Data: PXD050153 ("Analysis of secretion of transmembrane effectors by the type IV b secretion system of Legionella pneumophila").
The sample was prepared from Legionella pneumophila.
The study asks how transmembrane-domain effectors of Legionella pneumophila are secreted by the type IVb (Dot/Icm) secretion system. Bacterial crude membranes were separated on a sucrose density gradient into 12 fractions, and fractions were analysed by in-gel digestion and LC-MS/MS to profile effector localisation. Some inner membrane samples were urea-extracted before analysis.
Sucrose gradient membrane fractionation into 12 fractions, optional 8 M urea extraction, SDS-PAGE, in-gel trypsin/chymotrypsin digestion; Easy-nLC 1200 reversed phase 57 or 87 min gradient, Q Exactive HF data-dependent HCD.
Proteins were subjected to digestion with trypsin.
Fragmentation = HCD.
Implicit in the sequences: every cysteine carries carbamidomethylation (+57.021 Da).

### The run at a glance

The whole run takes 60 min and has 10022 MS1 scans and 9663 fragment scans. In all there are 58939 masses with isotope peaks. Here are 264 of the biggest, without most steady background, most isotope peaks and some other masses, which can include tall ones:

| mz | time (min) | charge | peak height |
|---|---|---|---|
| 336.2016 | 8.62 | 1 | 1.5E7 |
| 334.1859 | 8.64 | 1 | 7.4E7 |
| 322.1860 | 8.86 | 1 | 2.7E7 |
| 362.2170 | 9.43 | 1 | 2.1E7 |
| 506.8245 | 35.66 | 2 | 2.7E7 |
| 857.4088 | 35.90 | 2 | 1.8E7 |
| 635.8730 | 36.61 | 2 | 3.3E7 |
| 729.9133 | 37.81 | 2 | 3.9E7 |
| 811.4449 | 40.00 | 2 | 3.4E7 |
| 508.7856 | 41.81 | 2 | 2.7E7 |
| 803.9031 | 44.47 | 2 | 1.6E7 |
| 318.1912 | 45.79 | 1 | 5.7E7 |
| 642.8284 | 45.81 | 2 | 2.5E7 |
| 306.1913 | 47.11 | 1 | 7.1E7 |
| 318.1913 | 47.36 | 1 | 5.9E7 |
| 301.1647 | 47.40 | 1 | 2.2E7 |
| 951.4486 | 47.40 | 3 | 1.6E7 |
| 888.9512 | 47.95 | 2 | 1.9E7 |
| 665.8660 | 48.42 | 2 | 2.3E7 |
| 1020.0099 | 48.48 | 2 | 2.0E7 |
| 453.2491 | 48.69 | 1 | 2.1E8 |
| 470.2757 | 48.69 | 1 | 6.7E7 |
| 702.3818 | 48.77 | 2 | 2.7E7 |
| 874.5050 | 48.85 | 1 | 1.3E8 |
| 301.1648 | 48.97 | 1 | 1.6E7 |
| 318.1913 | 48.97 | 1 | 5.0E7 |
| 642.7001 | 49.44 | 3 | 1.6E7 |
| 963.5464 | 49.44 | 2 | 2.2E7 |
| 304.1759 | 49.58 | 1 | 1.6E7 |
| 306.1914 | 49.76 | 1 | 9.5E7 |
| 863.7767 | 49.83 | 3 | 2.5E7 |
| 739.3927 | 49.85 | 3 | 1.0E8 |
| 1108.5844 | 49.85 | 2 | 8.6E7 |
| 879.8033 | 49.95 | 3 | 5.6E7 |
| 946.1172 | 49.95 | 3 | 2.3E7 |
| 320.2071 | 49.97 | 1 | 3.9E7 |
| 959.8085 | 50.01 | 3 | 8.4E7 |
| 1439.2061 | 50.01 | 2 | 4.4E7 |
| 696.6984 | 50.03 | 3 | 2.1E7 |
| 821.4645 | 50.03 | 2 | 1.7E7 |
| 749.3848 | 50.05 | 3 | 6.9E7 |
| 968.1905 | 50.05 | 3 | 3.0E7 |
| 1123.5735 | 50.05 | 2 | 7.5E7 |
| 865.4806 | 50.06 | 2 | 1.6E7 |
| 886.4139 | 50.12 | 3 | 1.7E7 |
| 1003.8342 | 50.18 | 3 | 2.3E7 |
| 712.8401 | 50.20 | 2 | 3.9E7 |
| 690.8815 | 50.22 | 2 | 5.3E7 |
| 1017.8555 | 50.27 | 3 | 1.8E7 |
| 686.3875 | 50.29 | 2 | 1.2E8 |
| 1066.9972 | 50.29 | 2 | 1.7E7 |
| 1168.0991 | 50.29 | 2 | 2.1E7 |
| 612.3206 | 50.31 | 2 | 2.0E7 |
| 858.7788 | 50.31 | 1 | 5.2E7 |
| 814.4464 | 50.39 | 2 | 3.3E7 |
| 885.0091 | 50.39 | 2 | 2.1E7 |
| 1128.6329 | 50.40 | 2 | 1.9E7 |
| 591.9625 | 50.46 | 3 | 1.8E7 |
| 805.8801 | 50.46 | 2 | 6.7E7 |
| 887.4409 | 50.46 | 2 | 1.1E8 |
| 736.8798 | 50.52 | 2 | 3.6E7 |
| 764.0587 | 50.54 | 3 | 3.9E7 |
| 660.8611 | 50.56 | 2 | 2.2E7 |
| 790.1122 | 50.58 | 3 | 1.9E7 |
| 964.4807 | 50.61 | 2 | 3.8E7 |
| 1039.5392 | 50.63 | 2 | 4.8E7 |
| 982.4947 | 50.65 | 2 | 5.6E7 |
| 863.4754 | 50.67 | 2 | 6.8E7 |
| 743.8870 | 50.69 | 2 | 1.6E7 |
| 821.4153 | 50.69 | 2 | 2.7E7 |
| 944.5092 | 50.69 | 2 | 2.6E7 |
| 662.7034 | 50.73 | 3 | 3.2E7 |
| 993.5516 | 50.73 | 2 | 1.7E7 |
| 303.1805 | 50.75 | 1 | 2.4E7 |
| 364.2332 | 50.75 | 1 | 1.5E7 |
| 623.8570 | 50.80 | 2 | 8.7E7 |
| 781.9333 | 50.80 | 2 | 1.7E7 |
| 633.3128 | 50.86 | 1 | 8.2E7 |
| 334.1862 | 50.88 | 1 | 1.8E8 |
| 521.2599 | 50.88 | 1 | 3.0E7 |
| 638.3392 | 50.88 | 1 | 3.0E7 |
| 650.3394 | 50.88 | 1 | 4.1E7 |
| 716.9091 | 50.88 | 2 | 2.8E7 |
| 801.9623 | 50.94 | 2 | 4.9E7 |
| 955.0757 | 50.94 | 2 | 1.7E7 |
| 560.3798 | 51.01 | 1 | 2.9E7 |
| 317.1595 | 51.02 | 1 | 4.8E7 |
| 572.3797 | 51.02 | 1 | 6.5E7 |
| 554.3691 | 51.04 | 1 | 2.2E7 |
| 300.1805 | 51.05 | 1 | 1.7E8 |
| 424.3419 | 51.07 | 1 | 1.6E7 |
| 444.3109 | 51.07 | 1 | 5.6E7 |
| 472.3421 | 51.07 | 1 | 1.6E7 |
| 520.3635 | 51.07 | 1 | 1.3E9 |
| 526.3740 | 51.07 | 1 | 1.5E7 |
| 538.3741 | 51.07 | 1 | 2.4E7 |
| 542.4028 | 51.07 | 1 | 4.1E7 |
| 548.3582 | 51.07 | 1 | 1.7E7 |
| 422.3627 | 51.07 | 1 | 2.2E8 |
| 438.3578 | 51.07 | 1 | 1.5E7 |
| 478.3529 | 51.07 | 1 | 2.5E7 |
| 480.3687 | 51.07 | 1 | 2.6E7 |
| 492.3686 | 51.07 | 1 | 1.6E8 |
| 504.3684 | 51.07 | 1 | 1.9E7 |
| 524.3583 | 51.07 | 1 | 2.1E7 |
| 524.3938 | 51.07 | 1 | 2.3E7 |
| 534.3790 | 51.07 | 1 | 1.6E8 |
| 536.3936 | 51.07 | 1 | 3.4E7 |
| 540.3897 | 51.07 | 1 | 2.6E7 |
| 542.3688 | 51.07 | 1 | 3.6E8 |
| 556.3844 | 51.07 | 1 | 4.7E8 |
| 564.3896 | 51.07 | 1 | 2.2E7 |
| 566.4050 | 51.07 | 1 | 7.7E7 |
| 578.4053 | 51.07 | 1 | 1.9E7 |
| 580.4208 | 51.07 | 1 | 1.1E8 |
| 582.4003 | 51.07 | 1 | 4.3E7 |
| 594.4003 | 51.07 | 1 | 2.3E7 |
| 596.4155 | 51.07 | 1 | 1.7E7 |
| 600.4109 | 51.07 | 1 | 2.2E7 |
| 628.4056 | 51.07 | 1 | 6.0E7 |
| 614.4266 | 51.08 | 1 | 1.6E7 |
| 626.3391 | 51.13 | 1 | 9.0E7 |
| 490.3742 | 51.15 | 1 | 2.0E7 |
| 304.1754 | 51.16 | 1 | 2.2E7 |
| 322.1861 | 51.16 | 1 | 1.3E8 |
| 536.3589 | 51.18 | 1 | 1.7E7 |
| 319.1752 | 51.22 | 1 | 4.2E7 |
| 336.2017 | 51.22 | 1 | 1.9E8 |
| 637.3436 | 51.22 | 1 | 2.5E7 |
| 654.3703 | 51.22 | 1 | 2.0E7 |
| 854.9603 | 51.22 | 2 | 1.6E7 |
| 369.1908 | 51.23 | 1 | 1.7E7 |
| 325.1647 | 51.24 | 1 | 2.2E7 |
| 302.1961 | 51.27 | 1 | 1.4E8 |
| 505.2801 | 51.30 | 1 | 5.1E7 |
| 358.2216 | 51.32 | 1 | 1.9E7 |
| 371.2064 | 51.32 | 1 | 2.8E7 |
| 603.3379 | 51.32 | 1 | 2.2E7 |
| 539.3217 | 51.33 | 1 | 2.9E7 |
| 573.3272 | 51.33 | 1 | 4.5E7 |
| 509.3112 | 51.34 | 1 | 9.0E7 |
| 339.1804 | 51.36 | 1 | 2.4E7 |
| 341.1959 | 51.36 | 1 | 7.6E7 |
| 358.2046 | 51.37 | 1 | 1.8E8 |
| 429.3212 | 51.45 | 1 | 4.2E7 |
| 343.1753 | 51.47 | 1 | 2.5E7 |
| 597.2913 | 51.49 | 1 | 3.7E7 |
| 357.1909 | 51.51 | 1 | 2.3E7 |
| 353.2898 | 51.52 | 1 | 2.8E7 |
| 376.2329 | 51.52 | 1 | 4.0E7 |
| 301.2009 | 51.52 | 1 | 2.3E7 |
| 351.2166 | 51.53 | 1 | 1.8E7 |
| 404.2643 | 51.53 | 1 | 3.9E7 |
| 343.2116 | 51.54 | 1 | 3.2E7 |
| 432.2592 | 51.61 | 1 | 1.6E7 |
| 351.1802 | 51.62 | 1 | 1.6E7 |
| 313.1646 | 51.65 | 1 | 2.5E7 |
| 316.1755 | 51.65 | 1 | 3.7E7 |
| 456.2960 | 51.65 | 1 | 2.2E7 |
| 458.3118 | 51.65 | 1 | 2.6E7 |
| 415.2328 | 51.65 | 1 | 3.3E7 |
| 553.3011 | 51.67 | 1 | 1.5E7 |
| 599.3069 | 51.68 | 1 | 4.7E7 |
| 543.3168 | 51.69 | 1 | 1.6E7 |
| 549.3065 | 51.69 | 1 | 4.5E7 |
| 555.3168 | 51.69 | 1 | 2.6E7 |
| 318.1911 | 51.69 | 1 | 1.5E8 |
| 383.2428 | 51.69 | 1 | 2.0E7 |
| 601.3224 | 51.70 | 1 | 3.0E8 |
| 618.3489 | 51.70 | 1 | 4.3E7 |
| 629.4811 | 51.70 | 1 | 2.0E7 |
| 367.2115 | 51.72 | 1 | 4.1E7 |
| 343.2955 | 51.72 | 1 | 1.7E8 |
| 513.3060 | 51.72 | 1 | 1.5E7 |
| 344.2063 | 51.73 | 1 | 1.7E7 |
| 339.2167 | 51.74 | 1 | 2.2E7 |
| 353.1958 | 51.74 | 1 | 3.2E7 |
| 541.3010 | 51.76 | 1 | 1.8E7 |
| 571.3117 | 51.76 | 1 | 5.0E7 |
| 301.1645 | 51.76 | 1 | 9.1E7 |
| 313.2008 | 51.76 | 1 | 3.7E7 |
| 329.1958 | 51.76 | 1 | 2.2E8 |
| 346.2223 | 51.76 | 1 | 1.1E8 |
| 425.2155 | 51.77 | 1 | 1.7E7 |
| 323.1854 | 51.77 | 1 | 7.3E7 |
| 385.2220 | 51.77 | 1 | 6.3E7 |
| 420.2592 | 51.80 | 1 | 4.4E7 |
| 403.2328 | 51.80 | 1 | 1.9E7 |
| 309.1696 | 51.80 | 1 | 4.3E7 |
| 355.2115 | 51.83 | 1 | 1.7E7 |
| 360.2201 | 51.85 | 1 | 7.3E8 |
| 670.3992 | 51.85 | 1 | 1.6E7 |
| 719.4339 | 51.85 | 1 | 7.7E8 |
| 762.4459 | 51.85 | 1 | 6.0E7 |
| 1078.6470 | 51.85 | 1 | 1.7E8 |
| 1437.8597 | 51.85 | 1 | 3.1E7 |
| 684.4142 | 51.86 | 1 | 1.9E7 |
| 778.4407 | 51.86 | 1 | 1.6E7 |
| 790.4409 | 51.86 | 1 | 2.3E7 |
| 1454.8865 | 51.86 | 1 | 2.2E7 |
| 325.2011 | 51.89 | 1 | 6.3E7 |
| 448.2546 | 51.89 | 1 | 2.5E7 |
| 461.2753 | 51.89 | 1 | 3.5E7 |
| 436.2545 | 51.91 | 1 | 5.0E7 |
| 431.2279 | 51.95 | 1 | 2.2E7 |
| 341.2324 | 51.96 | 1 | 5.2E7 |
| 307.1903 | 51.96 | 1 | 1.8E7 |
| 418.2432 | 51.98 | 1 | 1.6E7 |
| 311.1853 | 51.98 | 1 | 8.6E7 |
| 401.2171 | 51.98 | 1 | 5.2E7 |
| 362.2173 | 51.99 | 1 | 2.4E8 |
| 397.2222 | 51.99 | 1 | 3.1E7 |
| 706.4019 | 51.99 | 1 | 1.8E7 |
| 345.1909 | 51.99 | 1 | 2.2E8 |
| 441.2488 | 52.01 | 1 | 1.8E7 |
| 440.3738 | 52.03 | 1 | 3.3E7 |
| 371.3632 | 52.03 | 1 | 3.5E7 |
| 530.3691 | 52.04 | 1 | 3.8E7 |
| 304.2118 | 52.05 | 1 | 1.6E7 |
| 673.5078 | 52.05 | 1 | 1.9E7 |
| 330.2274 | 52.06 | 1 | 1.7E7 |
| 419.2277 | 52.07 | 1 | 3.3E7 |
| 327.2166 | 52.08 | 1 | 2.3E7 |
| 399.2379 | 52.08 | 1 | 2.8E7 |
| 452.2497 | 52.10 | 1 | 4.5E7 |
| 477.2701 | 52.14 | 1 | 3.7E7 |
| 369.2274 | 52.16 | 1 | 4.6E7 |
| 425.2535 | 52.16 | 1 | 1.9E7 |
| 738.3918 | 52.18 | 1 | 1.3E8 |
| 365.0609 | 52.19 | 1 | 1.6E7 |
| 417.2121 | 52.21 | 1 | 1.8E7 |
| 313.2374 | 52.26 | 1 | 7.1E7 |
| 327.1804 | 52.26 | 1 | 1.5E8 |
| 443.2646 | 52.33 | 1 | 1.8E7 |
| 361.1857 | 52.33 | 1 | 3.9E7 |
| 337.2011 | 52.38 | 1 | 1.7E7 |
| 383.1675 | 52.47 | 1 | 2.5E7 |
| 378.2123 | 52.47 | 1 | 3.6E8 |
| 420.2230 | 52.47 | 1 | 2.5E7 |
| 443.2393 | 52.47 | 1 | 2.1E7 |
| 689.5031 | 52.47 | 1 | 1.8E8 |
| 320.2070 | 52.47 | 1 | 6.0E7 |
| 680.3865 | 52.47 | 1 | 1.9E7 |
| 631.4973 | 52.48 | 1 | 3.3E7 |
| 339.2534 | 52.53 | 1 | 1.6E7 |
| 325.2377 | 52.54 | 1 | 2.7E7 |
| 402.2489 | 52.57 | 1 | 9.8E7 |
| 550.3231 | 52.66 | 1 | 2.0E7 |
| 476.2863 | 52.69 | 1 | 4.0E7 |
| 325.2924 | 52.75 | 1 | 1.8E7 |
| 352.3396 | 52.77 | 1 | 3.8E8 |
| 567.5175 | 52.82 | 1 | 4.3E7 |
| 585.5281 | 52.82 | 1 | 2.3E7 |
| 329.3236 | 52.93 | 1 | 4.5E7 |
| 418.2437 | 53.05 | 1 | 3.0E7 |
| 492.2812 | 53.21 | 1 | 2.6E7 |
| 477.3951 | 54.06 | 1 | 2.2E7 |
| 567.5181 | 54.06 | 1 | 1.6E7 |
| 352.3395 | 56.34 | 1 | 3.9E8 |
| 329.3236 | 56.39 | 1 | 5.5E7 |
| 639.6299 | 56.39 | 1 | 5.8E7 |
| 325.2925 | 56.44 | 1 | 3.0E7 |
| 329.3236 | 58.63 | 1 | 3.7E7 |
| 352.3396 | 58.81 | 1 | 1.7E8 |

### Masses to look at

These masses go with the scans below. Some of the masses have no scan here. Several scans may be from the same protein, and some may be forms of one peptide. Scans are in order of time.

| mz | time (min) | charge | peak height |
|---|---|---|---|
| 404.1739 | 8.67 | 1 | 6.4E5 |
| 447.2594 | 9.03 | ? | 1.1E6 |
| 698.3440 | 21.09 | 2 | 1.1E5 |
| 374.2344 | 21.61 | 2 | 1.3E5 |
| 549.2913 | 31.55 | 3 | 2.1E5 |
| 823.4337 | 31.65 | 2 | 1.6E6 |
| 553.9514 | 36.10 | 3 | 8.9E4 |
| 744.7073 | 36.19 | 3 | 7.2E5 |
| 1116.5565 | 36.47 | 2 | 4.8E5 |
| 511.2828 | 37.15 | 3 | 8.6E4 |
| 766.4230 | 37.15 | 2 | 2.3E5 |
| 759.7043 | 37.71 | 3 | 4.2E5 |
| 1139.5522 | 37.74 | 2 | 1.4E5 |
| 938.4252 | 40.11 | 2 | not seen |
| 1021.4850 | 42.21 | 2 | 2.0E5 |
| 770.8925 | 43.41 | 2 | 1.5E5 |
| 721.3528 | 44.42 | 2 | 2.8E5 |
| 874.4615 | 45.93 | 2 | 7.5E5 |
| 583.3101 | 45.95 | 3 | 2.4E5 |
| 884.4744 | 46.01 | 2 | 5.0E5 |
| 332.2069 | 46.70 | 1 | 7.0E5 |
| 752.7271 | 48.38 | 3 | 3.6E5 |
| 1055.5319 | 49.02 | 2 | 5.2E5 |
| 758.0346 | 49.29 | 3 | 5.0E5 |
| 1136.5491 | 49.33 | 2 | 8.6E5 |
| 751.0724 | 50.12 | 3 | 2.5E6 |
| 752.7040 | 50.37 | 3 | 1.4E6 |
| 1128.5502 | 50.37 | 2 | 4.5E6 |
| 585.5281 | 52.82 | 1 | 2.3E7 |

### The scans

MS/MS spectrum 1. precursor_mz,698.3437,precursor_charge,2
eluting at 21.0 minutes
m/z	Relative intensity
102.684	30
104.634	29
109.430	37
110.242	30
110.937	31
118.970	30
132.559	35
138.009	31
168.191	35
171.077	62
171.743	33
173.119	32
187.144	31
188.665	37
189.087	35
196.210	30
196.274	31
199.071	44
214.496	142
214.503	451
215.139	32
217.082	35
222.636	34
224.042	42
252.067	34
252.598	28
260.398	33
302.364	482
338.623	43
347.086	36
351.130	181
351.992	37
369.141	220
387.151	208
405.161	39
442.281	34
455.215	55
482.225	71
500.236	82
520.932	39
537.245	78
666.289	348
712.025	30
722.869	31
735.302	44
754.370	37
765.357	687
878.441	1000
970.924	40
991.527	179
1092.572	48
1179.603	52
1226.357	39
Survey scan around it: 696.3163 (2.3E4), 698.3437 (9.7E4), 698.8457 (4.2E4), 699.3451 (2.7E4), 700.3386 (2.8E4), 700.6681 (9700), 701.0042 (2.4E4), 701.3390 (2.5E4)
ID: ESSTIIVETCTR (high, 99%)
Explained peaks: {"y4": 537.25, "y5": 666.29, "y6": 765.36, "y7": 878.44, "y8": 991.53, "y9": 1092.57, "y10": 1179.60, "b2": 217.08, "b4": 405.16, "b2-H2O": 199.07, "b4-H2O": 387.15, "b5-H2O": 500.24, "a2": 189.09, "internal TI-CO": 187.14, "internal TI": 215.14}

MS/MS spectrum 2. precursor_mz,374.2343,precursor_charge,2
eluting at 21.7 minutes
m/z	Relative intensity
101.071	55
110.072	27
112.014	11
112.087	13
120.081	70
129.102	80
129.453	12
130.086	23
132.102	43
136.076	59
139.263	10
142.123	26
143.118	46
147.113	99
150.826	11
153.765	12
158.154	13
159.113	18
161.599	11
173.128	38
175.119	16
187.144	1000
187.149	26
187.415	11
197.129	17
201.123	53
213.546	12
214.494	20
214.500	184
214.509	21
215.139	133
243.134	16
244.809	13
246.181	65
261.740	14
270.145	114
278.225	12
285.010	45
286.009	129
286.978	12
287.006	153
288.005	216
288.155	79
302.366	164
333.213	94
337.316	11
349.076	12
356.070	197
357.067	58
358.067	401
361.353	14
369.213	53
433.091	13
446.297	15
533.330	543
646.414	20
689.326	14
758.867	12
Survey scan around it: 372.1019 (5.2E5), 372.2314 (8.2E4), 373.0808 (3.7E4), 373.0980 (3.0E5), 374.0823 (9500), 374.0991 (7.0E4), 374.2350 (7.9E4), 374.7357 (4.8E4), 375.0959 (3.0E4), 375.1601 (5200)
ID: TISLSVK (high, 99%)
Explained peaks: {"y1": 147.11, "y2": 246.18, "y3": 333.21, "y4": 446.30, "y5": 533.33, "y6": 646.41, "b2": 215.14, "y1-H2O": 129.10, "y1-NH3": 130.09, "b2-H2O": 197.13, "a2": 187.14, "internal IS-CO": 173.13, "internal IS": 201.12, "internal SLS-H2O": 270.15, "internal SLS": 288.16}

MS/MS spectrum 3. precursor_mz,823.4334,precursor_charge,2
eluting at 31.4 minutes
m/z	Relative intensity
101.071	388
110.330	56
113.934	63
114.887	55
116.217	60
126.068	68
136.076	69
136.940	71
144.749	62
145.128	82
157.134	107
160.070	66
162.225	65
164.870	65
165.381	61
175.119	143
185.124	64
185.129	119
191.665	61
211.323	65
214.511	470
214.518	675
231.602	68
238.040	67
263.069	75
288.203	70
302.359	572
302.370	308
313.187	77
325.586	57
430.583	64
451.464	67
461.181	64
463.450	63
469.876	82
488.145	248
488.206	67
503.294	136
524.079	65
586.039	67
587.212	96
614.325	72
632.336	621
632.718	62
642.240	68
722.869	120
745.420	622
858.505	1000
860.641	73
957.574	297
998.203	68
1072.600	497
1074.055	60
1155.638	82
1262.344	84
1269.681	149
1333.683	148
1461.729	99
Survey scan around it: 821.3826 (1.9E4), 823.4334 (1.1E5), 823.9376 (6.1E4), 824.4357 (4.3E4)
ID: IAQNM(+15.99)DVLIENTIR (high, 99%)
Explained peaks: {"y1": 175.12, "y2": 288.20, "y4": 503.29, "y5": 632.34, "y6": 745.42, "y7": 858.51, "y8": 957.57, "y9": 1072.60, "y11": 1333.68, "y12": 1461.73, "b2": 185.13, "b3": 313.19, "y5-H2O": 614.33, "y10-CH4SO": 1155.64, "y11-CH4SO": 1269.68, "a2": 157.13, "internal M(+15.99)D": 263.07, "internal AQNM(+15.99)": 461.18, "imm. Q": 101.07}

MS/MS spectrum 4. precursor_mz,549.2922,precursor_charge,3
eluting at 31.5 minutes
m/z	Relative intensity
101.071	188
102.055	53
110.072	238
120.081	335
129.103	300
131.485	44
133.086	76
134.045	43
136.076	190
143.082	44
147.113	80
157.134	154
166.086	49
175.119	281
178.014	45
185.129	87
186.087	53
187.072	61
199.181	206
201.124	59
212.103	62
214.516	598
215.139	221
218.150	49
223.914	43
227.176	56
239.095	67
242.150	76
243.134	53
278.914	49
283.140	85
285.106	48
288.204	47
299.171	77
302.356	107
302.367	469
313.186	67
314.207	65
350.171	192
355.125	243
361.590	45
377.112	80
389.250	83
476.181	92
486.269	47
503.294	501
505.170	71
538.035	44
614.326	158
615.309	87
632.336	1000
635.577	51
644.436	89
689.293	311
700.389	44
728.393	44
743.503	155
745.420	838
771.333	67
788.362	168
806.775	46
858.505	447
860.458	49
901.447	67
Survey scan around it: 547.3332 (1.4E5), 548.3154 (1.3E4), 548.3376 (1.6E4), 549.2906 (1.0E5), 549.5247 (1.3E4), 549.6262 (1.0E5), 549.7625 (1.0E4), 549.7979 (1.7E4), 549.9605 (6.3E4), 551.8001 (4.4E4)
The same neutral mass as scan 3, in a different charge state and at about the same time. Shared peaks include scan 3's b2, b3, y1, y2, y4, y5, y6 and y7.
ID: IAQNM(+15.99)DVLIENTIR (high, 99%)
Explained peaks: {"y1": 175.12, "y2": 288.20, "y3": 389.25, "y4": 503.29, "y5": 632.34, "y6": 745.42, "y7": 858.51, "b2": 185.13, "b3": 313.19, "b6": 689.29, "b7": 788.36, "b8": 901.45, "y4-NH3": 486.27, "y5-H2O": 614.33, "y5-NH3": 615.31, "y6-NH3": 728.39, "b7-NH3": 771.33, "a2": 157.13, "internal LI-CO": 199.18, "internal TI": 215.14, "internal LI": 227.18, "internal IE": 243.13, "internal NM(+15.99)D": 377.11, "internal NM(+15.99)DV": 476.18, "internal QNM(+15.99)D": 505.17, "imm. Q": 101.07, "imm. E": 102.06}

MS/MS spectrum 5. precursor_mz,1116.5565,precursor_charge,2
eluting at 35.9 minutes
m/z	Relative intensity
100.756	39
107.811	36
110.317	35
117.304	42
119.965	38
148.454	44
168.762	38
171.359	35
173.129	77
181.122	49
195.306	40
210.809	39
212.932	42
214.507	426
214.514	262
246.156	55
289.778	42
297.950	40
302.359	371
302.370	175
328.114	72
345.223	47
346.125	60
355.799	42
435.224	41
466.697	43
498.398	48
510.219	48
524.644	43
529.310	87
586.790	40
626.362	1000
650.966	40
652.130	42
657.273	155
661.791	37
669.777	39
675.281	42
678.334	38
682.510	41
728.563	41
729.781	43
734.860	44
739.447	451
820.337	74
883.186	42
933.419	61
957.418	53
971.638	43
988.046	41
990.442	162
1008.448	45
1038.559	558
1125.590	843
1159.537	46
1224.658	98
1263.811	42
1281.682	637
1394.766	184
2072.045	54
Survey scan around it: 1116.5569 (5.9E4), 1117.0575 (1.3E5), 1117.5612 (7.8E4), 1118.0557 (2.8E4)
ID: TVESEEYLGVSPSDLPPSVAR (high, 99%)
Explained peaks: {"y2": 246.16, "y3": 345.22, "y5": 529.31, "y6": 626.36, "y7": 739.45, "y10": 1038.56, "y11": 1125.59, "y12": 1224.66, "y13": 1281.68, "y14": 1394.77, "b6": 675.28, "b9": 1008.45, "b6-H2O": 657.27, "b7-H2O": 820.34, "b8-H2O": 933.42, "b9-H2O": 990.44, "a2": 173.13, "internal ESE-H2O": 328.11, "internal ESE": 346.13}

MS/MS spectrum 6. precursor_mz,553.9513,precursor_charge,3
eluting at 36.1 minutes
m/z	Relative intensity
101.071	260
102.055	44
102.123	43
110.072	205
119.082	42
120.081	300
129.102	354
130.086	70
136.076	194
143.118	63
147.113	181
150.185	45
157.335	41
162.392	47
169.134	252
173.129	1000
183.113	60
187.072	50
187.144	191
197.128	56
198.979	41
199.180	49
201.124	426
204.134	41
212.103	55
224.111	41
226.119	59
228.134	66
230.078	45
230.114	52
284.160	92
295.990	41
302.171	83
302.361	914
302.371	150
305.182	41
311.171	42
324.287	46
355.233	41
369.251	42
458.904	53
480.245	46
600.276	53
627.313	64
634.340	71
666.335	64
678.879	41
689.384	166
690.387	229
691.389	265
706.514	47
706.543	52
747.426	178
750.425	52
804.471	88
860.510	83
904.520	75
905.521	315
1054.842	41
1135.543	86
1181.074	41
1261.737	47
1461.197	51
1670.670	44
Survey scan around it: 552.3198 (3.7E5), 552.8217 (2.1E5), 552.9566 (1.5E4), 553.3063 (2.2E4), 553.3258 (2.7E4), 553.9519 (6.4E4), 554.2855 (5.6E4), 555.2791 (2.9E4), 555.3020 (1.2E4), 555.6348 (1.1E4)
ID: VTQPVEELHFAFDK (fairly high, 90%)
Explained peaks: {"y1": 147.11, "y4": 480.25, "y5": 627.31, "y9": 1135.54, "y11^2": 666.34, "b2": 201.12, "y1-H2O": 129.10, "y1-NH3": 130.09, "b2-H2O": 183.11, "b3-H2O": 311.17, "a2": 173.13, "imm. Q": 101.07, "imm. E": 102.06, "imm. H": 110.07, "imm. F": 120.08}

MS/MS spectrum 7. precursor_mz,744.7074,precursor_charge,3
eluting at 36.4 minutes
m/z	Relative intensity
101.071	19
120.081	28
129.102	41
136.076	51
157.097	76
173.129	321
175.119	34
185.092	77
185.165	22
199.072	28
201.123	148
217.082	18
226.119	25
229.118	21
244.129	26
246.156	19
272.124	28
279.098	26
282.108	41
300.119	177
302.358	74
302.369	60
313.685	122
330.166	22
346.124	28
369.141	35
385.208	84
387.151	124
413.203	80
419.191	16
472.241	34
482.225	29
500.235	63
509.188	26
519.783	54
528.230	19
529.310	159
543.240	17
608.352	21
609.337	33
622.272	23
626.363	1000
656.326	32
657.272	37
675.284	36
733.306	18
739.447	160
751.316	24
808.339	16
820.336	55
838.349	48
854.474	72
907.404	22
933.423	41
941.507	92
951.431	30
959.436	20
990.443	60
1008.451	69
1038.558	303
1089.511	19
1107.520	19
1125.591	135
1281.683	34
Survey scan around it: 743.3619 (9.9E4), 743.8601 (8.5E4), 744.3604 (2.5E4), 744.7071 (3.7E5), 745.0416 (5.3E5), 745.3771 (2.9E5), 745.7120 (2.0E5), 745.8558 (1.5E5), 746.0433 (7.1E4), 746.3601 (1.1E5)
The same neutral mass as scan 5, at another charge. The peaks in common include that scan's b9, y2, y5, y6, y7, y10, y11 and y13.
ID: TVESEEYLGVSPSDLPPSVAR (high, 99%)
Explained peaks: {"y1": 175.12, "y2": 246.16, "y5": 529.31, "y6": 626.36, "y6^2": 313.69, "y7": 739.45, "y8": 854.47, "y9": 941.51, "y10": 1038.56, "y10^2": 519.78, "y11": 1125.59, "y13": 1281.68, "b2": 201.12, "b3": 330.17, "b6": 675.28, "b7": 838.35, "b8": 951.43, "b9": 1008.45, "b10": 1107.52, "y6-H2O": 608.35, "y6-NH3": 609.34, "b5-H2O": 528.23, "b6-H2O": 657.27, "b7-H2O": 820.34, "b8-H2O": 933.42, "b9-H2O": 990.44, "b10-H2O": 1089.51, "a2": 173.13, "internal GV-CO": 129.10, "internal GV": 157.10, "internal SP": 185.09, "internal ES-H2O": 199.07, "internal ES": 217.08, "internal GVS-H2O": 226.12, "internal VE": 229.12, "internal GVS": 244.13, "internal SPS": 272.12, "internal PSD-H2O": 282.11, "internal PSD": 300.12, "internal ESE": 346.12, "internal SPSD": 387.15, "internal PSDL": 413.20, "internal SEEY": 509.19, "imm. Y": 136.08}

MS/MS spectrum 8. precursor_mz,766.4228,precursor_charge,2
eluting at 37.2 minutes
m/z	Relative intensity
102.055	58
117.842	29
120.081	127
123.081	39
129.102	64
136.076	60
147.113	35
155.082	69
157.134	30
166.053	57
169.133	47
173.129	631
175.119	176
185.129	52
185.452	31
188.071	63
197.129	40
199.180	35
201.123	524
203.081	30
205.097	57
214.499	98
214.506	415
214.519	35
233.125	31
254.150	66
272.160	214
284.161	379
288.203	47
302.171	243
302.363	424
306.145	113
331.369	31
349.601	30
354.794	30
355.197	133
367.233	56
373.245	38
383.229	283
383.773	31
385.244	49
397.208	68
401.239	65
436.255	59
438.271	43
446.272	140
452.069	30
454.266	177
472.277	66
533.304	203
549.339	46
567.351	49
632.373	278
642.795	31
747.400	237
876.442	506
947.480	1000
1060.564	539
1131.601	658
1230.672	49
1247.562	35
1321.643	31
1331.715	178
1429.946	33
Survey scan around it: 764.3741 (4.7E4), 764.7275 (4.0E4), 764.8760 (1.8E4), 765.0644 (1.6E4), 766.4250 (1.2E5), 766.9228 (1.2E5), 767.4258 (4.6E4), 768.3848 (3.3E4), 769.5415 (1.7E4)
ID: TVTVALAEDVSGTIR (high, 99%)
Explained peaks: {"y1": 175.12, "y2": 288.20, "y4": 446.27, "y5": 533.30, "y6": 632.37, "y7": 747.40, "y8": 876.44, "y9": 947.48, "y10": 1060.56, "y11": 1131.60, "y12": 1230.67, "y13": 1331.72, "b2": 201.12, "b3": 302.17, "b4": 401.24, "b5": 472.28, "b3-H2O": 284.16, "b4-H2O": 383.23, "b5-H2O": 454.27, "b6-H2O": 567.35, "a2": 173.13, "a4": 373.25, "internal AL-CO": 157.13, "internal AL": 185.13, "internal TVA-H2O": 254.15, "internal TVA": 272.16, "internal TVAL": 385.24, "imm. E": 102.06}

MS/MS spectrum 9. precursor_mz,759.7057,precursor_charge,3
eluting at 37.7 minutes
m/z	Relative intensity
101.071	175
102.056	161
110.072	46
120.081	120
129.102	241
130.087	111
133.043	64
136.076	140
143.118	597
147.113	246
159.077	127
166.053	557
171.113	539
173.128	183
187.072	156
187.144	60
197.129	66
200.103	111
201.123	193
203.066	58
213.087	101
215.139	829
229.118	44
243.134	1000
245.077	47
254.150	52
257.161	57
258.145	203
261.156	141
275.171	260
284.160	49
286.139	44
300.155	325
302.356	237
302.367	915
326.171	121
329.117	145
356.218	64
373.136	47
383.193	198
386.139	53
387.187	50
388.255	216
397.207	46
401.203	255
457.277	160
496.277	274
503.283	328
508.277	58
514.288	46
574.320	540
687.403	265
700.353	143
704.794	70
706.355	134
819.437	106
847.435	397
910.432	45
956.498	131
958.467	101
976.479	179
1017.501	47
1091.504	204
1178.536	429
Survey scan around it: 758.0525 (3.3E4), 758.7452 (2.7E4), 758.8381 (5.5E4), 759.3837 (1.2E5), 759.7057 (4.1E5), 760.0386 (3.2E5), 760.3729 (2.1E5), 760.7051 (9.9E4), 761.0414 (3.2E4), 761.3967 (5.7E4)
ID: AVETLGELSAQSDECIADIQK (high, 99%)
Explained peaks: {"y1": 147.11, "y2": 275.17, "y3": 388.26, "y4": 503.28, "y5": 574.32, "y6": 687.40, "y7": 847.44, "y8": 976.48, "y9": 1091.50, "y10": 1178.54, "b2": 171.11, "b3": 300.16, "b4": 401.20, "b5": 514.29, "b7": 700.35, "y1-H2O": 129.10, "y1-NH3": 130.09, "y2-H2O": 257.16, "y2-NH3": 258.15, "y8-H2O": 958.47, "b4-H2O": 383.19, "b5-H2O": 496.28, "a2": 143.12, "internal SA": 159.08, "internal LS-CO": 173.13, "internal GE": 187.07, "internal TL-CO": 187.14, "internal TL-H2O": 197.13, "internal AQ": 200.10, "internal LS": 201.12, "internal SD": 203.07, "internal TL": 215.14, "internal VE": 229.12, "internal EL": 243.13, "internal DE": 245.08, "internal GELS": 387.19, "imm. Q": 101.07, "imm. E": 102.06, "imm. C(cam)": 133.04}

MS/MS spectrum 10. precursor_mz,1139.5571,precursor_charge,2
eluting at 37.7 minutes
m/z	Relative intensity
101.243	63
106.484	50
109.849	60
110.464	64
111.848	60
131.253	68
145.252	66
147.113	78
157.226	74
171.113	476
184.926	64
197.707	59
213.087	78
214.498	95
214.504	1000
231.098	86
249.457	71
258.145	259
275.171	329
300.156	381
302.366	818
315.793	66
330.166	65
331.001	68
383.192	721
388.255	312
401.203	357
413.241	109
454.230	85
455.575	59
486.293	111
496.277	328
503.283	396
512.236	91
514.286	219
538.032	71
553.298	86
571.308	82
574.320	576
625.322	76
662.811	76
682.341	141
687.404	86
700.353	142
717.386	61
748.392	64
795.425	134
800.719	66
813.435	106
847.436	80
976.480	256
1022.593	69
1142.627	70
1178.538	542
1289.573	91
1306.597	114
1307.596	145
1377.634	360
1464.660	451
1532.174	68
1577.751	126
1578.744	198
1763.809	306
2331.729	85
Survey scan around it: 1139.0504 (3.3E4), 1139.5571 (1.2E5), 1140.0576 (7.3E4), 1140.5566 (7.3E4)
ID: AVETLGELSAQSDECIADIQK via the M+1 peak (high, 99%)
Explained peaks: {"y1": 147.11, "y2": 275.17, "y3": 388.26, "y4": 503.28, "y5": 574.32, "y6": 687.40, "y7": 847.44, "y8": 976.48, "y10": 1178.54, "y11": 1306.60, "y12": 1377.63, "y13": 1464.66, "y14": 1577.75, "y16": 1763.81, "b2": 171.11, "b3": 300.16, "b4": 401.20, "b5": 514.29, "b6": 571.31, "b7": 700.35, "b8": 813.44, "y2-NH3": 258.15, "y11-NH3": 1289.57, "b4-H2O": 383.19, "b5-H2O": 496.28, "b6-H2O": 553.30, "b7-H2O": 682.34, "b8-H2O": 795.43, "a5": 486.29, "internal ET-H2O": 213.09, "internal ET": 231.10, "internal VET": 330.17, "internal LGEL": 413.24, "y11 13C": 1307.60, "y14 13C": 1578.74}

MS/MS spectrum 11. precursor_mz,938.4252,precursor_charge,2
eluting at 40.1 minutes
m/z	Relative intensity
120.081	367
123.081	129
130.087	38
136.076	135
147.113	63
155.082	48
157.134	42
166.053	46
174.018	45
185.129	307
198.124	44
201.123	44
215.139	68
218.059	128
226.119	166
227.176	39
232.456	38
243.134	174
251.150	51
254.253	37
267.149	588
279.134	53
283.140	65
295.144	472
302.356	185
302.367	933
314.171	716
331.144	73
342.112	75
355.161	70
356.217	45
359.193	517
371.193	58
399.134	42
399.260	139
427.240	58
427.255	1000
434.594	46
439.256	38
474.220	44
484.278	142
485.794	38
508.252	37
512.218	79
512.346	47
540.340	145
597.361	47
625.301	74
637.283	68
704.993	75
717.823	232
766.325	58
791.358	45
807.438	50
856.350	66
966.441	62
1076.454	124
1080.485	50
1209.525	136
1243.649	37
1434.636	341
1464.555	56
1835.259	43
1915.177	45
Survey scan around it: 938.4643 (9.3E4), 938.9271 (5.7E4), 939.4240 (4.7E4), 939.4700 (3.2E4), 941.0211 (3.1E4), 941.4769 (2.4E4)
ID: FFFPQENSIEYDPDK (high, 99%)
Explained peaks: {"y1": 147.11, "y3": 359.19, "y4": 474.22, "y5": 637.28, "y6": 766.33, "y8": 966.44, "y9": 1080.49, "y10": 1209.53, "y12": 1434.64, "y12^2": 717.82, "y13^2": 791.36, "b2": 295.14, "y1-NH3": 130.09, "a2": 267.15, "internal PQE": 355.16, "imm. F": 120.08, "imm. Y": 136.08}

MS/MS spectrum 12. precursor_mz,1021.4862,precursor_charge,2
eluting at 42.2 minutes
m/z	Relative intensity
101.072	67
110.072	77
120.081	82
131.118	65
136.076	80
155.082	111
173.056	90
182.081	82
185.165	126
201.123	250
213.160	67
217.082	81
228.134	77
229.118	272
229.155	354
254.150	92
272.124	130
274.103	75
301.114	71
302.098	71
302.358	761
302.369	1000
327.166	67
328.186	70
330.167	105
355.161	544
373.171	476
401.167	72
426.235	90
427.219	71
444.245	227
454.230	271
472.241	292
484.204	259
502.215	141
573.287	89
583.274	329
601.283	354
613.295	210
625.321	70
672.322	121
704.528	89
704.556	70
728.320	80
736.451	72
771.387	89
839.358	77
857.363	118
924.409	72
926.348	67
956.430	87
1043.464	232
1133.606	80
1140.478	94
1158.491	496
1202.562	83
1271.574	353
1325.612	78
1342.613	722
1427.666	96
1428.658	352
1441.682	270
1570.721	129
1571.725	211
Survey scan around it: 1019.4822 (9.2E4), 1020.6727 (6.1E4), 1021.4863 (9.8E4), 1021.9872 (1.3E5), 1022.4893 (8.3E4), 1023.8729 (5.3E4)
ID: VGDTVEVALDSVEDGHGETL (high, 99%)
Explained peaks: {"y6": 613.30, "y7": 728.32, "y8": 857.36, "y9": 956.43, "y10": 1043.46, "y11": 1158.49, "y12": 1271.57, "y13": 1342.61, "y14": 1441.68, "y15": 1570.72, "b3": 272.12, "b4": 373.17, "b5": 472.24, "b6": 601.28, "b8": 771.39, "y8-H2O": 839.36, "y11-H2O": 1140.48, "b4-H2O": 355.16, "b5-H2O": 454.23, "b6-H2O": 583.27, "a5": 444.25, "a6": 573.29, "internal GD": 173.06, "internal TV": 201.12, "internal DT": 217.08, "internal VE": 229.12, "internal GDT": 274.10, "internal EDG": 302.10, "internal VEV": 328.19, "internal TVE": 330.17, "internal VEDG": 401.17, "imm. H": 110.07, "y15 13C": 1571.73}

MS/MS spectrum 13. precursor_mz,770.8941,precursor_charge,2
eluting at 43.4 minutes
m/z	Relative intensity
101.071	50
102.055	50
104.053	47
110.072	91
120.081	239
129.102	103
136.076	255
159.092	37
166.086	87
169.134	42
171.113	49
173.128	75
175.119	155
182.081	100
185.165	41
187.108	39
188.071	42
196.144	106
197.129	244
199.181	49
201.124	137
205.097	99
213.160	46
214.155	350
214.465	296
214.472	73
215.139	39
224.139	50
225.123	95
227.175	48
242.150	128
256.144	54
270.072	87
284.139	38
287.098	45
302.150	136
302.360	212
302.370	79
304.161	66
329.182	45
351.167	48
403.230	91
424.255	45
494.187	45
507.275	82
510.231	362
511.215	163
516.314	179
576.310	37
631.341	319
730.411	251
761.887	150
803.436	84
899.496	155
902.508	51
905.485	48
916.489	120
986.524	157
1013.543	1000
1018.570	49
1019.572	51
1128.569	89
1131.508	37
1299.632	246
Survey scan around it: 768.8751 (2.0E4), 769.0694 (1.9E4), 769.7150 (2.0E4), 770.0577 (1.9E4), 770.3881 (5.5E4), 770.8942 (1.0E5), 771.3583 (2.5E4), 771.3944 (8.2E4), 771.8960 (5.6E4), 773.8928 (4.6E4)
ID: QLGNDPWVDLVER (high, 99%)
Explained peaks: {"y1": 175.12, "y2": 304.16, "y3": 403.23, "y4": 516.31, "y5": 631.34, "y6": 730.41, "y7": 916.49, "y8": 1013.54, "y8^2": 507.28, "y9": 1128.57, "y11": 1299.63, "b2": 242.15, "b2-H2O": 224.14, "b2-NH3": 225.12, "b5-H2O": 510.23, "b5-NH3": 511.22, "a1": 101.07, "a2": 214.16, "precursor-H2O^2": 761.89, "internal LG": 171.11, "internal LV-CO": 185.17, "internal LV": 213.16, "internal PW-CO": 256.14, "internal PW": 284.14, "internal GND": 287.10, "imm. E": 102.06, "imm. W": 159.09}

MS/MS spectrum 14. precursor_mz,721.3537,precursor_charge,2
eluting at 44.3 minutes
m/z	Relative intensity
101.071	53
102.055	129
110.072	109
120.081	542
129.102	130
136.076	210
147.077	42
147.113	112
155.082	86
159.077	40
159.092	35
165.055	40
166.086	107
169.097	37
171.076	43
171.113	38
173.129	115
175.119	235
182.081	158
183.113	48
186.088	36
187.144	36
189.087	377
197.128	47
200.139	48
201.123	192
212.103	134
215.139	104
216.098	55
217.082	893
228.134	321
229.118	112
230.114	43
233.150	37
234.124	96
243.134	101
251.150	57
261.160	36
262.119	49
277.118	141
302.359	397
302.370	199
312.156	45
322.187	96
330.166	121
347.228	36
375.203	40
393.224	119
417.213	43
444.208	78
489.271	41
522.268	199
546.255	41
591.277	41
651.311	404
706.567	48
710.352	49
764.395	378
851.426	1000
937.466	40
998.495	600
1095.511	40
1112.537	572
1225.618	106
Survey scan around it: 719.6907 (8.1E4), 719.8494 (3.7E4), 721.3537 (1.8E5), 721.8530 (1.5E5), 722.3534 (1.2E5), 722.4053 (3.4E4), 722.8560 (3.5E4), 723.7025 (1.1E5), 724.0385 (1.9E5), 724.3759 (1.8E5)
ID: SELNFSIEEAFR (high, 99%)
Explained peaks: {"y1": 175.12, "y2": 322.19, "y3": 393.22, "y4": 522.27, "y5": 651.31, "y6": 764.40, "y7": 851.43, "y8": 998.50, "y9": 1112.54, "y10": 1225.62, "b2": 217.08, "b3": 330.17, "b4": 444.21, "b5": 591.28, "y7-H2O^2": 417.21, "y9-NH3": 1095.51, "b3-H2O": 312.16, "a2": 189.09, "internal SI-CO": 173.13, "internal SI-H2O": 183.11, "internal LN-CO": 200.14, "internal SI": 201.12, "internal EL-CO": 215.14, "internal LN": 228.13, "internal NF-CO": 234.12, "internal EL": 243.13, "internal NF": 262.12, "internal LNF": 375.20, "imm. E": 102.06, "imm. F": 120.08}

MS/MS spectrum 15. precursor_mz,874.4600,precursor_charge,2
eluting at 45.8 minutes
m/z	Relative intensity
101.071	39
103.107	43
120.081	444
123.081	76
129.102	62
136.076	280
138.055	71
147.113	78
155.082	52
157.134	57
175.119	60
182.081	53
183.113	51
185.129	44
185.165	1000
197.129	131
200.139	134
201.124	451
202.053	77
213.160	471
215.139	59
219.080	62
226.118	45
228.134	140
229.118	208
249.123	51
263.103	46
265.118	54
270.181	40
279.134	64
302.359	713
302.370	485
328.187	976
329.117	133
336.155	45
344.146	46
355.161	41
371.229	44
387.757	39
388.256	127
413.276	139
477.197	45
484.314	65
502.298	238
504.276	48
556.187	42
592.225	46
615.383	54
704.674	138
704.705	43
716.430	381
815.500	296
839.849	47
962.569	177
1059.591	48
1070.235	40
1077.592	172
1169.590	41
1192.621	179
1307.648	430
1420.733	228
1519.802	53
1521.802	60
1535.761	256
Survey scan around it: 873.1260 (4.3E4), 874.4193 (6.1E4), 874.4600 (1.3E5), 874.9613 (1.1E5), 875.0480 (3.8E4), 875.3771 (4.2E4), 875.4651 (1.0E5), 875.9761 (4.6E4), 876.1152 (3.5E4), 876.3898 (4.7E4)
ID: VIDIDDDFVTLNAGLK (high, 99%)
Explained peaks: {"y1": 147.11, "y4": 388.26, "y5": 502.30, "y6": 615.38, "y7": 716.43, "y8": 815.50, "y9": 962.57, "y10": 1077.59, "y11": 1192.62, "y12": 1307.65, "y13": 1420.73, "y14": 1535.76, "b2": 213.16, "b3": 328.19, "y1-H2O": 129.10, "y4-NH3": 371.23, "y10-H2O": 1059.59, "a2": 185.17, "internal VT-H2O": 183.11, "internal TL-H2O": 197.13, "internal LN-CO": 200.14, "internal VT": 201.12, "internal TL": 215.14, "internal LN": 228.13, "internal ID": 229.12, "internal DF": 263.10, "internal DID": 344.15, "internal DDFV": 477.20, "imm. F": 120.08}

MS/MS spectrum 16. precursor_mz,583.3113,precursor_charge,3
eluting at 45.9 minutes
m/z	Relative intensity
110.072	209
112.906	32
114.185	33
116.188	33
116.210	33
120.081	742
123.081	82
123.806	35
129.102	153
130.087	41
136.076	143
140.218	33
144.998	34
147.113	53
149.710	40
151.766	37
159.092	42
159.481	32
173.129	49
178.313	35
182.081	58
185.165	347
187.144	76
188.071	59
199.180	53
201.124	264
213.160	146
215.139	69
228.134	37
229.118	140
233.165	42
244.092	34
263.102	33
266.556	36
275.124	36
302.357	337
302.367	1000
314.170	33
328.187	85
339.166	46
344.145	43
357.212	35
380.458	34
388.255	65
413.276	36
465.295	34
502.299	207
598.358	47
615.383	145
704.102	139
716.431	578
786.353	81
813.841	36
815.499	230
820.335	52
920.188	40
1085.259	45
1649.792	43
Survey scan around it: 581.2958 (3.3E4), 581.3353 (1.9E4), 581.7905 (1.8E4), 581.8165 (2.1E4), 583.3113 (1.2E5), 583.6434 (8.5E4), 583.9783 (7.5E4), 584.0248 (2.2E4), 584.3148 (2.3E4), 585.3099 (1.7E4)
The same neutral mass as scan 15, in a different charge state and at about the same time. Shared peaks include that scan's b2, b3, y1, y4, y5, y6, y7 and y8.
ID: VIDIDDDFVTLNAGLK (high, 99%)
Explained peaks: {"y1": 147.11, "y4": 388.26, "y5": 502.30, "y6": 615.38, "y7": 716.43, "y8": 815.50, "b2": 213.16, "b3": 328.19, "b7": 786.35, "y1-H2O": 129.10, "y1-NH3": 130.09, "y6-NH3": 598.36, "a2": 185.17, "internal VT-CO": 173.13, "internal TL-CO": 187.14, "internal VT": 201.12, "internal TL": 215.14, "internal LN": 228.13, "internal ID": 229.12, "internal DF": 263.10, "internal DID": 344.15, "imm. F": 120.08}

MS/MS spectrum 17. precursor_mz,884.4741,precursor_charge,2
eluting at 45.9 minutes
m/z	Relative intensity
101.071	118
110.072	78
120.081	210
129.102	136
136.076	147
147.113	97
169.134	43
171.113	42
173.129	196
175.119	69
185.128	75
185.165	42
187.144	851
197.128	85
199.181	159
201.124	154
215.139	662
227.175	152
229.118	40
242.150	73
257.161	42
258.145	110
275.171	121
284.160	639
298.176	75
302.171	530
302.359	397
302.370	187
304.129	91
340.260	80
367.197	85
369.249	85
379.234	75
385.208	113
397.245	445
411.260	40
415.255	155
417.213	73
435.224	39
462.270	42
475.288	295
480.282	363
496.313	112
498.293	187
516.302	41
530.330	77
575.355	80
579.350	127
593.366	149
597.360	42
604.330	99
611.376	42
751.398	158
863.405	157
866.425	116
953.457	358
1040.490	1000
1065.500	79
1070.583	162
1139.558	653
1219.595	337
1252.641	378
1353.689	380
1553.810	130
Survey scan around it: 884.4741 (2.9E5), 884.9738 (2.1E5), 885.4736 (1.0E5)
ID: TISITLVSSDFESLQK (high, 99%)
Explained peaks: {"y1": 147.11, "y2": 275.17, "y4": 475.29, "y5": 604.33, "y6": 751.40, "y7": 866.43, "y8": 953.46, "y9": 1040.49, "y10": 1139.56, "y11": 1252.64, "y12": 1353.69, "y14": 1553.81, "b2": 215.14, "b3": 302.17, "b4": 415.26, "b5": 516.30, "y1-H2O": 129.10, "y2-H2O": 257.16, "y2-NH3": 258.15, "b2-H2O": 197.13, "b3-H2O": 284.16, "b4-H2O": 397.25, "b5-H2O": 498.29, "b6-H2O": 611.38, "a2": 187.14, "internal IS-CO": 173.13, "internal IS": 201.12, "internal LQ": 242.15, "imm. Q": 101.07, "imm. F": 120.08}

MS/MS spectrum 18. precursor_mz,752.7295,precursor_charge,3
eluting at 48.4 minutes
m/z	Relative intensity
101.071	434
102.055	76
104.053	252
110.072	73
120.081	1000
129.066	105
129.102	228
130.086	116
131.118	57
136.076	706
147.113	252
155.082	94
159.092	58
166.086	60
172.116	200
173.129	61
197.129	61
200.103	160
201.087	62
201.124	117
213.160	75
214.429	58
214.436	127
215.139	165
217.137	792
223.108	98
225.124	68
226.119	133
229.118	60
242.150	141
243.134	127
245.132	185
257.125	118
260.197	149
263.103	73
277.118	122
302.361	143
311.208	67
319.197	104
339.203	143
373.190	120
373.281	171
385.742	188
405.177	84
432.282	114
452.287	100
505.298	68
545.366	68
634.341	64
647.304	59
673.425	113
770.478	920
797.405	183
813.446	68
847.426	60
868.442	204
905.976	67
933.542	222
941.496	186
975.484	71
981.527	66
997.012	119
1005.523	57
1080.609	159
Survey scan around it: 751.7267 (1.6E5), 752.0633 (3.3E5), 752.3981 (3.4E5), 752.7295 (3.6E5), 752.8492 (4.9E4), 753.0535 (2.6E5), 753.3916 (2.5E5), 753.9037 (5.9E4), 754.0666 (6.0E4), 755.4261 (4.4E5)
ID: ELFEQSIAGAQFYPGAIITAK via the M+2 peak (medium, 75%); else ELFEQSIAGAQ(+0.98)FYPGAIITAK via the M+1 peak (very low, 25%)
Deamidation and a 13C precursor both add about 1 Da.
Explained peaks, taking the likeliest candidate: {"y1": 147.11, "y3": 319.20, "y4": 432.28, "y5": 545.37, "y7": 673.43, "y8": 770.48, "y8^2": 385.74, "y9": 933.54, "y10": 1080.61, "b2": 243.13, "b5": 647.30, "b7": 847.43, "b9": 975.48, "y1-H2O": 129.10, "y1-NH3": 130.09, "y2-NH3": 201.12, "b2-H2O": 225.12, "a1": 102.06, "a2": 215.14, "internal AG": 129.07, "internal PG": 155.08, "internal AQ": 200.10, "internal PGA": 226.12, "internal IAG": 242.15, "internal GAQ": 257.13, "internal FE": 277.12, "internal PGAI": 339.20, "internal FEQ": 405.18, "internal PGAII": 452.29, "imm. Q": 101.07, "imm. F": 120.08, "imm. Y": 136.08}

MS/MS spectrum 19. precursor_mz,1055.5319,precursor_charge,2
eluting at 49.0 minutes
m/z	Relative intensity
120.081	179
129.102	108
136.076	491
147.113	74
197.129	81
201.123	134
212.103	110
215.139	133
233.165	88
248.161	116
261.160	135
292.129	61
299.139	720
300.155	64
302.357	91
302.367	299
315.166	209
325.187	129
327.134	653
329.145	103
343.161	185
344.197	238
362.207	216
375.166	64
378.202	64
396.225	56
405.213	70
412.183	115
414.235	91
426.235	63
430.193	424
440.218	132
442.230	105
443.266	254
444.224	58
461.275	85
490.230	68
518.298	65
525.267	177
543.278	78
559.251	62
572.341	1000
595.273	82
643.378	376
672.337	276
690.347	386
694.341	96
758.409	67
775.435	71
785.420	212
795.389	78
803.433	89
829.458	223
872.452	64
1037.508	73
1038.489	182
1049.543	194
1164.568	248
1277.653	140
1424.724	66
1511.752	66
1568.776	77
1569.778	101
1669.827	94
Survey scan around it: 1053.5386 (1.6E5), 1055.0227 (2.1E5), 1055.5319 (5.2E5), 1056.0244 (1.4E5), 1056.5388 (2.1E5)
ID: YYLTGSFIDGYWAPNITK via the M+1 peak (fairly high, 90%)
Explained peaks: {"y1": 147.11, "y2": 248.16, "y5": 572.34, "y6": 643.38, "y7": 829.46, "y9": 1049.54, "y10": 1164.57, "y11": 1277.65, "y12": 1424.72, "y13": 1511.75, "y14": 1568.78, "y15": 1669.83, "b2": 327.13, "b3": 440.22, "y1-H2O": 129.10, "a2": 299.14, "internal LT-H2O": 197.13, "internal PN": 212.10, "internal LT": 215.14, "internal FI-CO": 233.17, "internal FI": 261.16, "internal GSF": 292.13, "internal PNI": 325.19, "internal YLT": 378.20, "internal APNI": 396.23, "internal GSFI": 405.21, "internal PNIT": 426.24, "imm. F": 120.08, "imm. Y": 136.08, "y14 13C": 1569.78}

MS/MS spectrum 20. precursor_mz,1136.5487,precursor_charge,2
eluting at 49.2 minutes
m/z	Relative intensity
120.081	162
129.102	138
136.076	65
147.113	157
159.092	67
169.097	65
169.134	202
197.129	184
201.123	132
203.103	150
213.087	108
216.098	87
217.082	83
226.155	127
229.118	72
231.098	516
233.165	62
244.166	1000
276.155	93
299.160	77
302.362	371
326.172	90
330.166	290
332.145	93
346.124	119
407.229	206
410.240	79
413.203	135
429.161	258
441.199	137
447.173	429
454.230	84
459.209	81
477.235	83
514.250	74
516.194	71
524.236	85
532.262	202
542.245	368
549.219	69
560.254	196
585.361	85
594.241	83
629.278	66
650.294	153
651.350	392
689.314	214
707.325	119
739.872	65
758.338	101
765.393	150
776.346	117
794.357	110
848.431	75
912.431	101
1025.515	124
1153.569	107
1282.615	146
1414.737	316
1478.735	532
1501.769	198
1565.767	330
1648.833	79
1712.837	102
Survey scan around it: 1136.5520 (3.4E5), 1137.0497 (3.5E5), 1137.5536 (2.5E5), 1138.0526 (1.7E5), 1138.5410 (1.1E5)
ID: TETDLFSPVEQIM(+15.99)NPFYPK (high, 99%)
Explained peaks: {"y1": 147.11, "y2": 244.17, "y3": 407.23, "y5": 651.35, "y6": 765.39, "y7": 912.43, "y8": 1025.52, "y9": 1153.57, "y10": 1282.62, "y12": 1478.74, "y12^2": 739.87, "y13": 1565.77, "y14": 1712.84, "b2": 231.10, "b3": 332.15, "b4": 447.17, "b5": 560.25, "b6": 707.33, "b7": 794.36, "y1-H2O": 129.10, "y2-H2O": 226.16, "y7-CH4SO": 848.43, "y12-CH4SO": 1414.74, "y13-CH4SO": 1501.77, "y14-CH4SO": 1648.83, "b2-H2O": 213.09, "b4-H2O": 429.16, "b5-H2O": 542.25, "b6-H2O": 689.31, "b7-H2O": 776.35, "a2": 203.10, "a5": 532.26, "internal PV-CO": 169.13, "internal PV": 197.13, "internal DL-CO": 201.12, "internal TD": 217.08, "internal DL": 229.12, "internal PVE": 326.17, "internal TDL": 330.17, "internal ETD": 346.12, "internal SPVE": 413.20, "internal PVEQ": 454.23, "internal ETDL": 459.21, "internal TDLF": 477.24, "imm. F": 120.08, "imm. Y": 136.08}

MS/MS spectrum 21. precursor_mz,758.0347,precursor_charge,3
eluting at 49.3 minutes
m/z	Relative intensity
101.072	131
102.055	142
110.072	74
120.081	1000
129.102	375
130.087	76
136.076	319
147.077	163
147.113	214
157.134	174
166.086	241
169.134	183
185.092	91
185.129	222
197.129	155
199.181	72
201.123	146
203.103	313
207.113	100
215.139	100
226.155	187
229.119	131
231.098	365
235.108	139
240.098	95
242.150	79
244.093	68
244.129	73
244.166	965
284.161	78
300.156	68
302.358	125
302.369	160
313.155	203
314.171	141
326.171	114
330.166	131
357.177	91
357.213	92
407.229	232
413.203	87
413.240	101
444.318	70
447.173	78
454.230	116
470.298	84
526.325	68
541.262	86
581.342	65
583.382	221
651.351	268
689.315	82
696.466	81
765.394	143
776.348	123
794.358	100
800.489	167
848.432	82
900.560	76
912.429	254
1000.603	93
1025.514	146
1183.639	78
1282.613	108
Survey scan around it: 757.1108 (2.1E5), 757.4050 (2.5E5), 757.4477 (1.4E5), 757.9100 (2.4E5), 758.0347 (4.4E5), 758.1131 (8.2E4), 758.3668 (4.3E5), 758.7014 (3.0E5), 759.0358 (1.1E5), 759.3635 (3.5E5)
Same neutral mass as scan 20, in a different charge state and at about the same time. Recurring here: that scan's y1, y2, y3, y5, y6, y7, y8 and y10.
ID: TETDLFSPVEQIM(+15.99)NPFYPK (high, 99%)
Explained peaks: {"y1": 147.11, "y2": 244.17, "y3": 407.23, "y5": 651.35, "y6": 765.39, "y7": 912.43, "y8": 1025.51, "y10": 1282.61, "b2": 231.10, "b4": 447.17, "b7": 794.36, "y1-H2O": 129.10, "y1-NH3": 130.09, "y2-H2O": 226.16, "y7-CH4SO": 848.43, "b6-H2O": 689.32, "b7-H2O": 776.35, "a2": 203.10, "internal PV-CO": 169.13, "internal SP": 185.09, "internal PV": 197.13, "internal DL-CO": 201.12, "internal FS-CO": 207.11, "internal DL": 229.12, "internal FS": 235.11, "internal QI": 242.15, "internal SPV": 284.16, "internal PVE": 326.17, "internal TDL": 330.17, "internal VEQ": 357.18, "internal SPVE": 413.20, "internal PVEQ": 454.23, "imm. Q": 101.07, "imm. E": 102.06, "imm. F": 120.08, "imm. Y": 136.08}

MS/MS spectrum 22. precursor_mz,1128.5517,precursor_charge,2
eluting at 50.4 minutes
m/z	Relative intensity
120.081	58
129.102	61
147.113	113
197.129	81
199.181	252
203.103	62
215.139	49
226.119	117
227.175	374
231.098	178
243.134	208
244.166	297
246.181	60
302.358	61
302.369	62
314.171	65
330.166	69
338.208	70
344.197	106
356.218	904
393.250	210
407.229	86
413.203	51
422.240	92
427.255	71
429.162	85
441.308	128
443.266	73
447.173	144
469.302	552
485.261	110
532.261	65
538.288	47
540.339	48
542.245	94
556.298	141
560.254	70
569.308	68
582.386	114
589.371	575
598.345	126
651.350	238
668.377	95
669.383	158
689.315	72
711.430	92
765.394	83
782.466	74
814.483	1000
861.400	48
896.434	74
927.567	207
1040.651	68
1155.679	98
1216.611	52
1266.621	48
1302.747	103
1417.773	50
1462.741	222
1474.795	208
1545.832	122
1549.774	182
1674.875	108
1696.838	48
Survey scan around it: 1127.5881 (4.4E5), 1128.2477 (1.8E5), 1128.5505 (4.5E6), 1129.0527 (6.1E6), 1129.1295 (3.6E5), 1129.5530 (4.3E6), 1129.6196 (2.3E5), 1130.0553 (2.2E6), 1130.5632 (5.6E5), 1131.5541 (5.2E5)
Relative to scan 21, the neutral mass is about 15.99 Da lighter. The peaks in common include scan 21's b2, b4, y1, y2, y3, y5 and y6. Moved by the same mass: that scan's y7 to 896.43, y10 to 1266.62.
ID: TETDLFSPVEQIMNPFYPK (high, 99%)
Explained peaks: {"y1": 147.11, "y2": 244.17, "y3": 407.23, "y5": 651.35, "y6": 765.39, "y7": 896.43, "y10": 1266.62, "y12": 1462.74, "y13": 1549.77, "y14": 1696.84, "b2": 231.10, "b4": 447.17, "b5": 560.25, "y1-H2O": 129.10, "b4-H2O": 429.16, "b5-H2O": 542.25, "b6-H2O": 689.32, "a2": 203.10, "a5": 532.26, "internal TDL": 330.17, "internal SPVE": 413.20, "imm. F": 120.08}
Another precursor seems to contribute: IIELIEAGDFDLLPQPVFVK/2 at m/z 1128.63, with b2 227.18, y2 246.18, b3 356.22, y3 393.25, b4 469.30, b5 582.39, y5 589.37, b6 711.43, b7 782.47, y7 814.48, y8 927.57, y9 1040.65, y10 1155.68, b11 1216.61, y11 1302.75, y12 1417.77, y13 1474.80, y14 1545.83, y15 1674.88

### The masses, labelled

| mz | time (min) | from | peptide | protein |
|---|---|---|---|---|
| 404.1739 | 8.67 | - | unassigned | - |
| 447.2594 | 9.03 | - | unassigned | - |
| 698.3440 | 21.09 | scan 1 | ESSTIIVETCTR | lspL |
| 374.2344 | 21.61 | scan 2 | TISLSVK | rpsA |
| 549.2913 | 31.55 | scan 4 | IAQNM(+15.99)DVLIENTIR | C-type cytochrome (A0AAN5TC03) |
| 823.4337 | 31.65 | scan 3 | IAQNM(+15.99)DVLIENTIR | C-type cytochrome (A0AAN5TC03) |
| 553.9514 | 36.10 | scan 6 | VTQPVEELHFAFDK | lspL |
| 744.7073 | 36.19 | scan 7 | TVESEEYLGVSPSDLPPSVAR | C-type cytochrome (A0AAN5TC03) |
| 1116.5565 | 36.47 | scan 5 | TVESEEYLGVSPSDLPPSVAR | C-type cytochrome (A0AAN5TC03) |
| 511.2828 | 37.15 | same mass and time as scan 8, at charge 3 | TVTVALAEDVSGTIR | rpsA |
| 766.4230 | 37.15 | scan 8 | TVTVALAEDVSGTIR | rpsA |
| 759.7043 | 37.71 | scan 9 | AVETLGELSAQSDECIADIQK | Mechanosensitive ion channel (A0AAN5SZU3) |
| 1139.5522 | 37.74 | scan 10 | AVETLGELSAQSDECIADIQK via the M+1 peak | Mechanosensitive ion channel (A0AAN5SZU3) |
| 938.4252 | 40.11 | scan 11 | FFFPQENSIEYDPDK | C-type cytochrome (A0AAN5TC03) |
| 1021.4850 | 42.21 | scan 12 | VGDTVEVALDSVEDGHGETL | rpsA |
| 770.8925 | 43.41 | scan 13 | QLGNDPWVDLVER | rpsA |
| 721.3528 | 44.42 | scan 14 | SELNFSIEEAFR | Mechanosensitive ion channel (A0AAN5SZU3) |
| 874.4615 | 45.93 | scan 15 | VIDIDDDFVTLNAGLK | rpsA |
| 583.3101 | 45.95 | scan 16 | VIDIDDDFVTLNAGLK | rpsA |
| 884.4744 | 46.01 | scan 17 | TISITLVSSDFESLQK | lspL |
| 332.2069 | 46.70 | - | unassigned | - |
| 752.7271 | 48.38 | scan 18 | ELFEQSIAGAQFYPGAIITAK via the M+2 peak (uncertain) | rpsA |
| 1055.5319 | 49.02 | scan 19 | YYLTGSFIDGYWAPNITK via the M+1 peak | C-type cytochrome (A0AAN5TC03) |
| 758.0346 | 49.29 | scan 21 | TETDLFSPVEQIM(+15.99)NPFYPK | C-type cytochrome (A0AAN5TC03) |
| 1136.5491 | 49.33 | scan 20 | TETDLFSPVEQIM(+15.99)NPFYPK | C-type cytochrome (A0AAN5TC03) |
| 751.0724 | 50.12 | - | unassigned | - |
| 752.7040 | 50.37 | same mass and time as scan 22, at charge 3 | TETDLFSPVEQIMNPFYPK | C-type cytochrome (A0AAN5TC03) |
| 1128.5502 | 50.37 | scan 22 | TETDLFSPVEQIMNPFYPK | C-type cytochrome (A0AAN5TC03) |
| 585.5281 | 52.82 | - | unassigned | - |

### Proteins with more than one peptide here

- Scans 1, 6 and 17: 3 peptides of Type II secretion system protein L (lspL, A0A378K954). These scans cover residues 45-56, 84-97 and 333-348 of its 379 residues.
- Scans 2, 8, 12, 13, 15, 16 and 18: 6 peptides of 30S ribosomal protein S1 (rpsA, A0A0C9PEH3). These scans cover residues 7-43, 64-83, 261-273, 465-479 and 514-520 of its 558 residues.
- Scans 3, 4, 5, 7, 11, 19, 20, 21 and 22: 5 peptides of C-type cytochrome (JBK99_13805, A0AAN5TC03). These scans cover residues 50-68, 215-229, 263-280, 336-356 and 486-499 of its 537 residues.
- Scans 9, 10 and 14: 2 peptides of Mechanosensitive ion channel (JBJ86_03065, A0AAN5SZU3). These scans cover residues 63-83 and 721-732 of its 739 residues.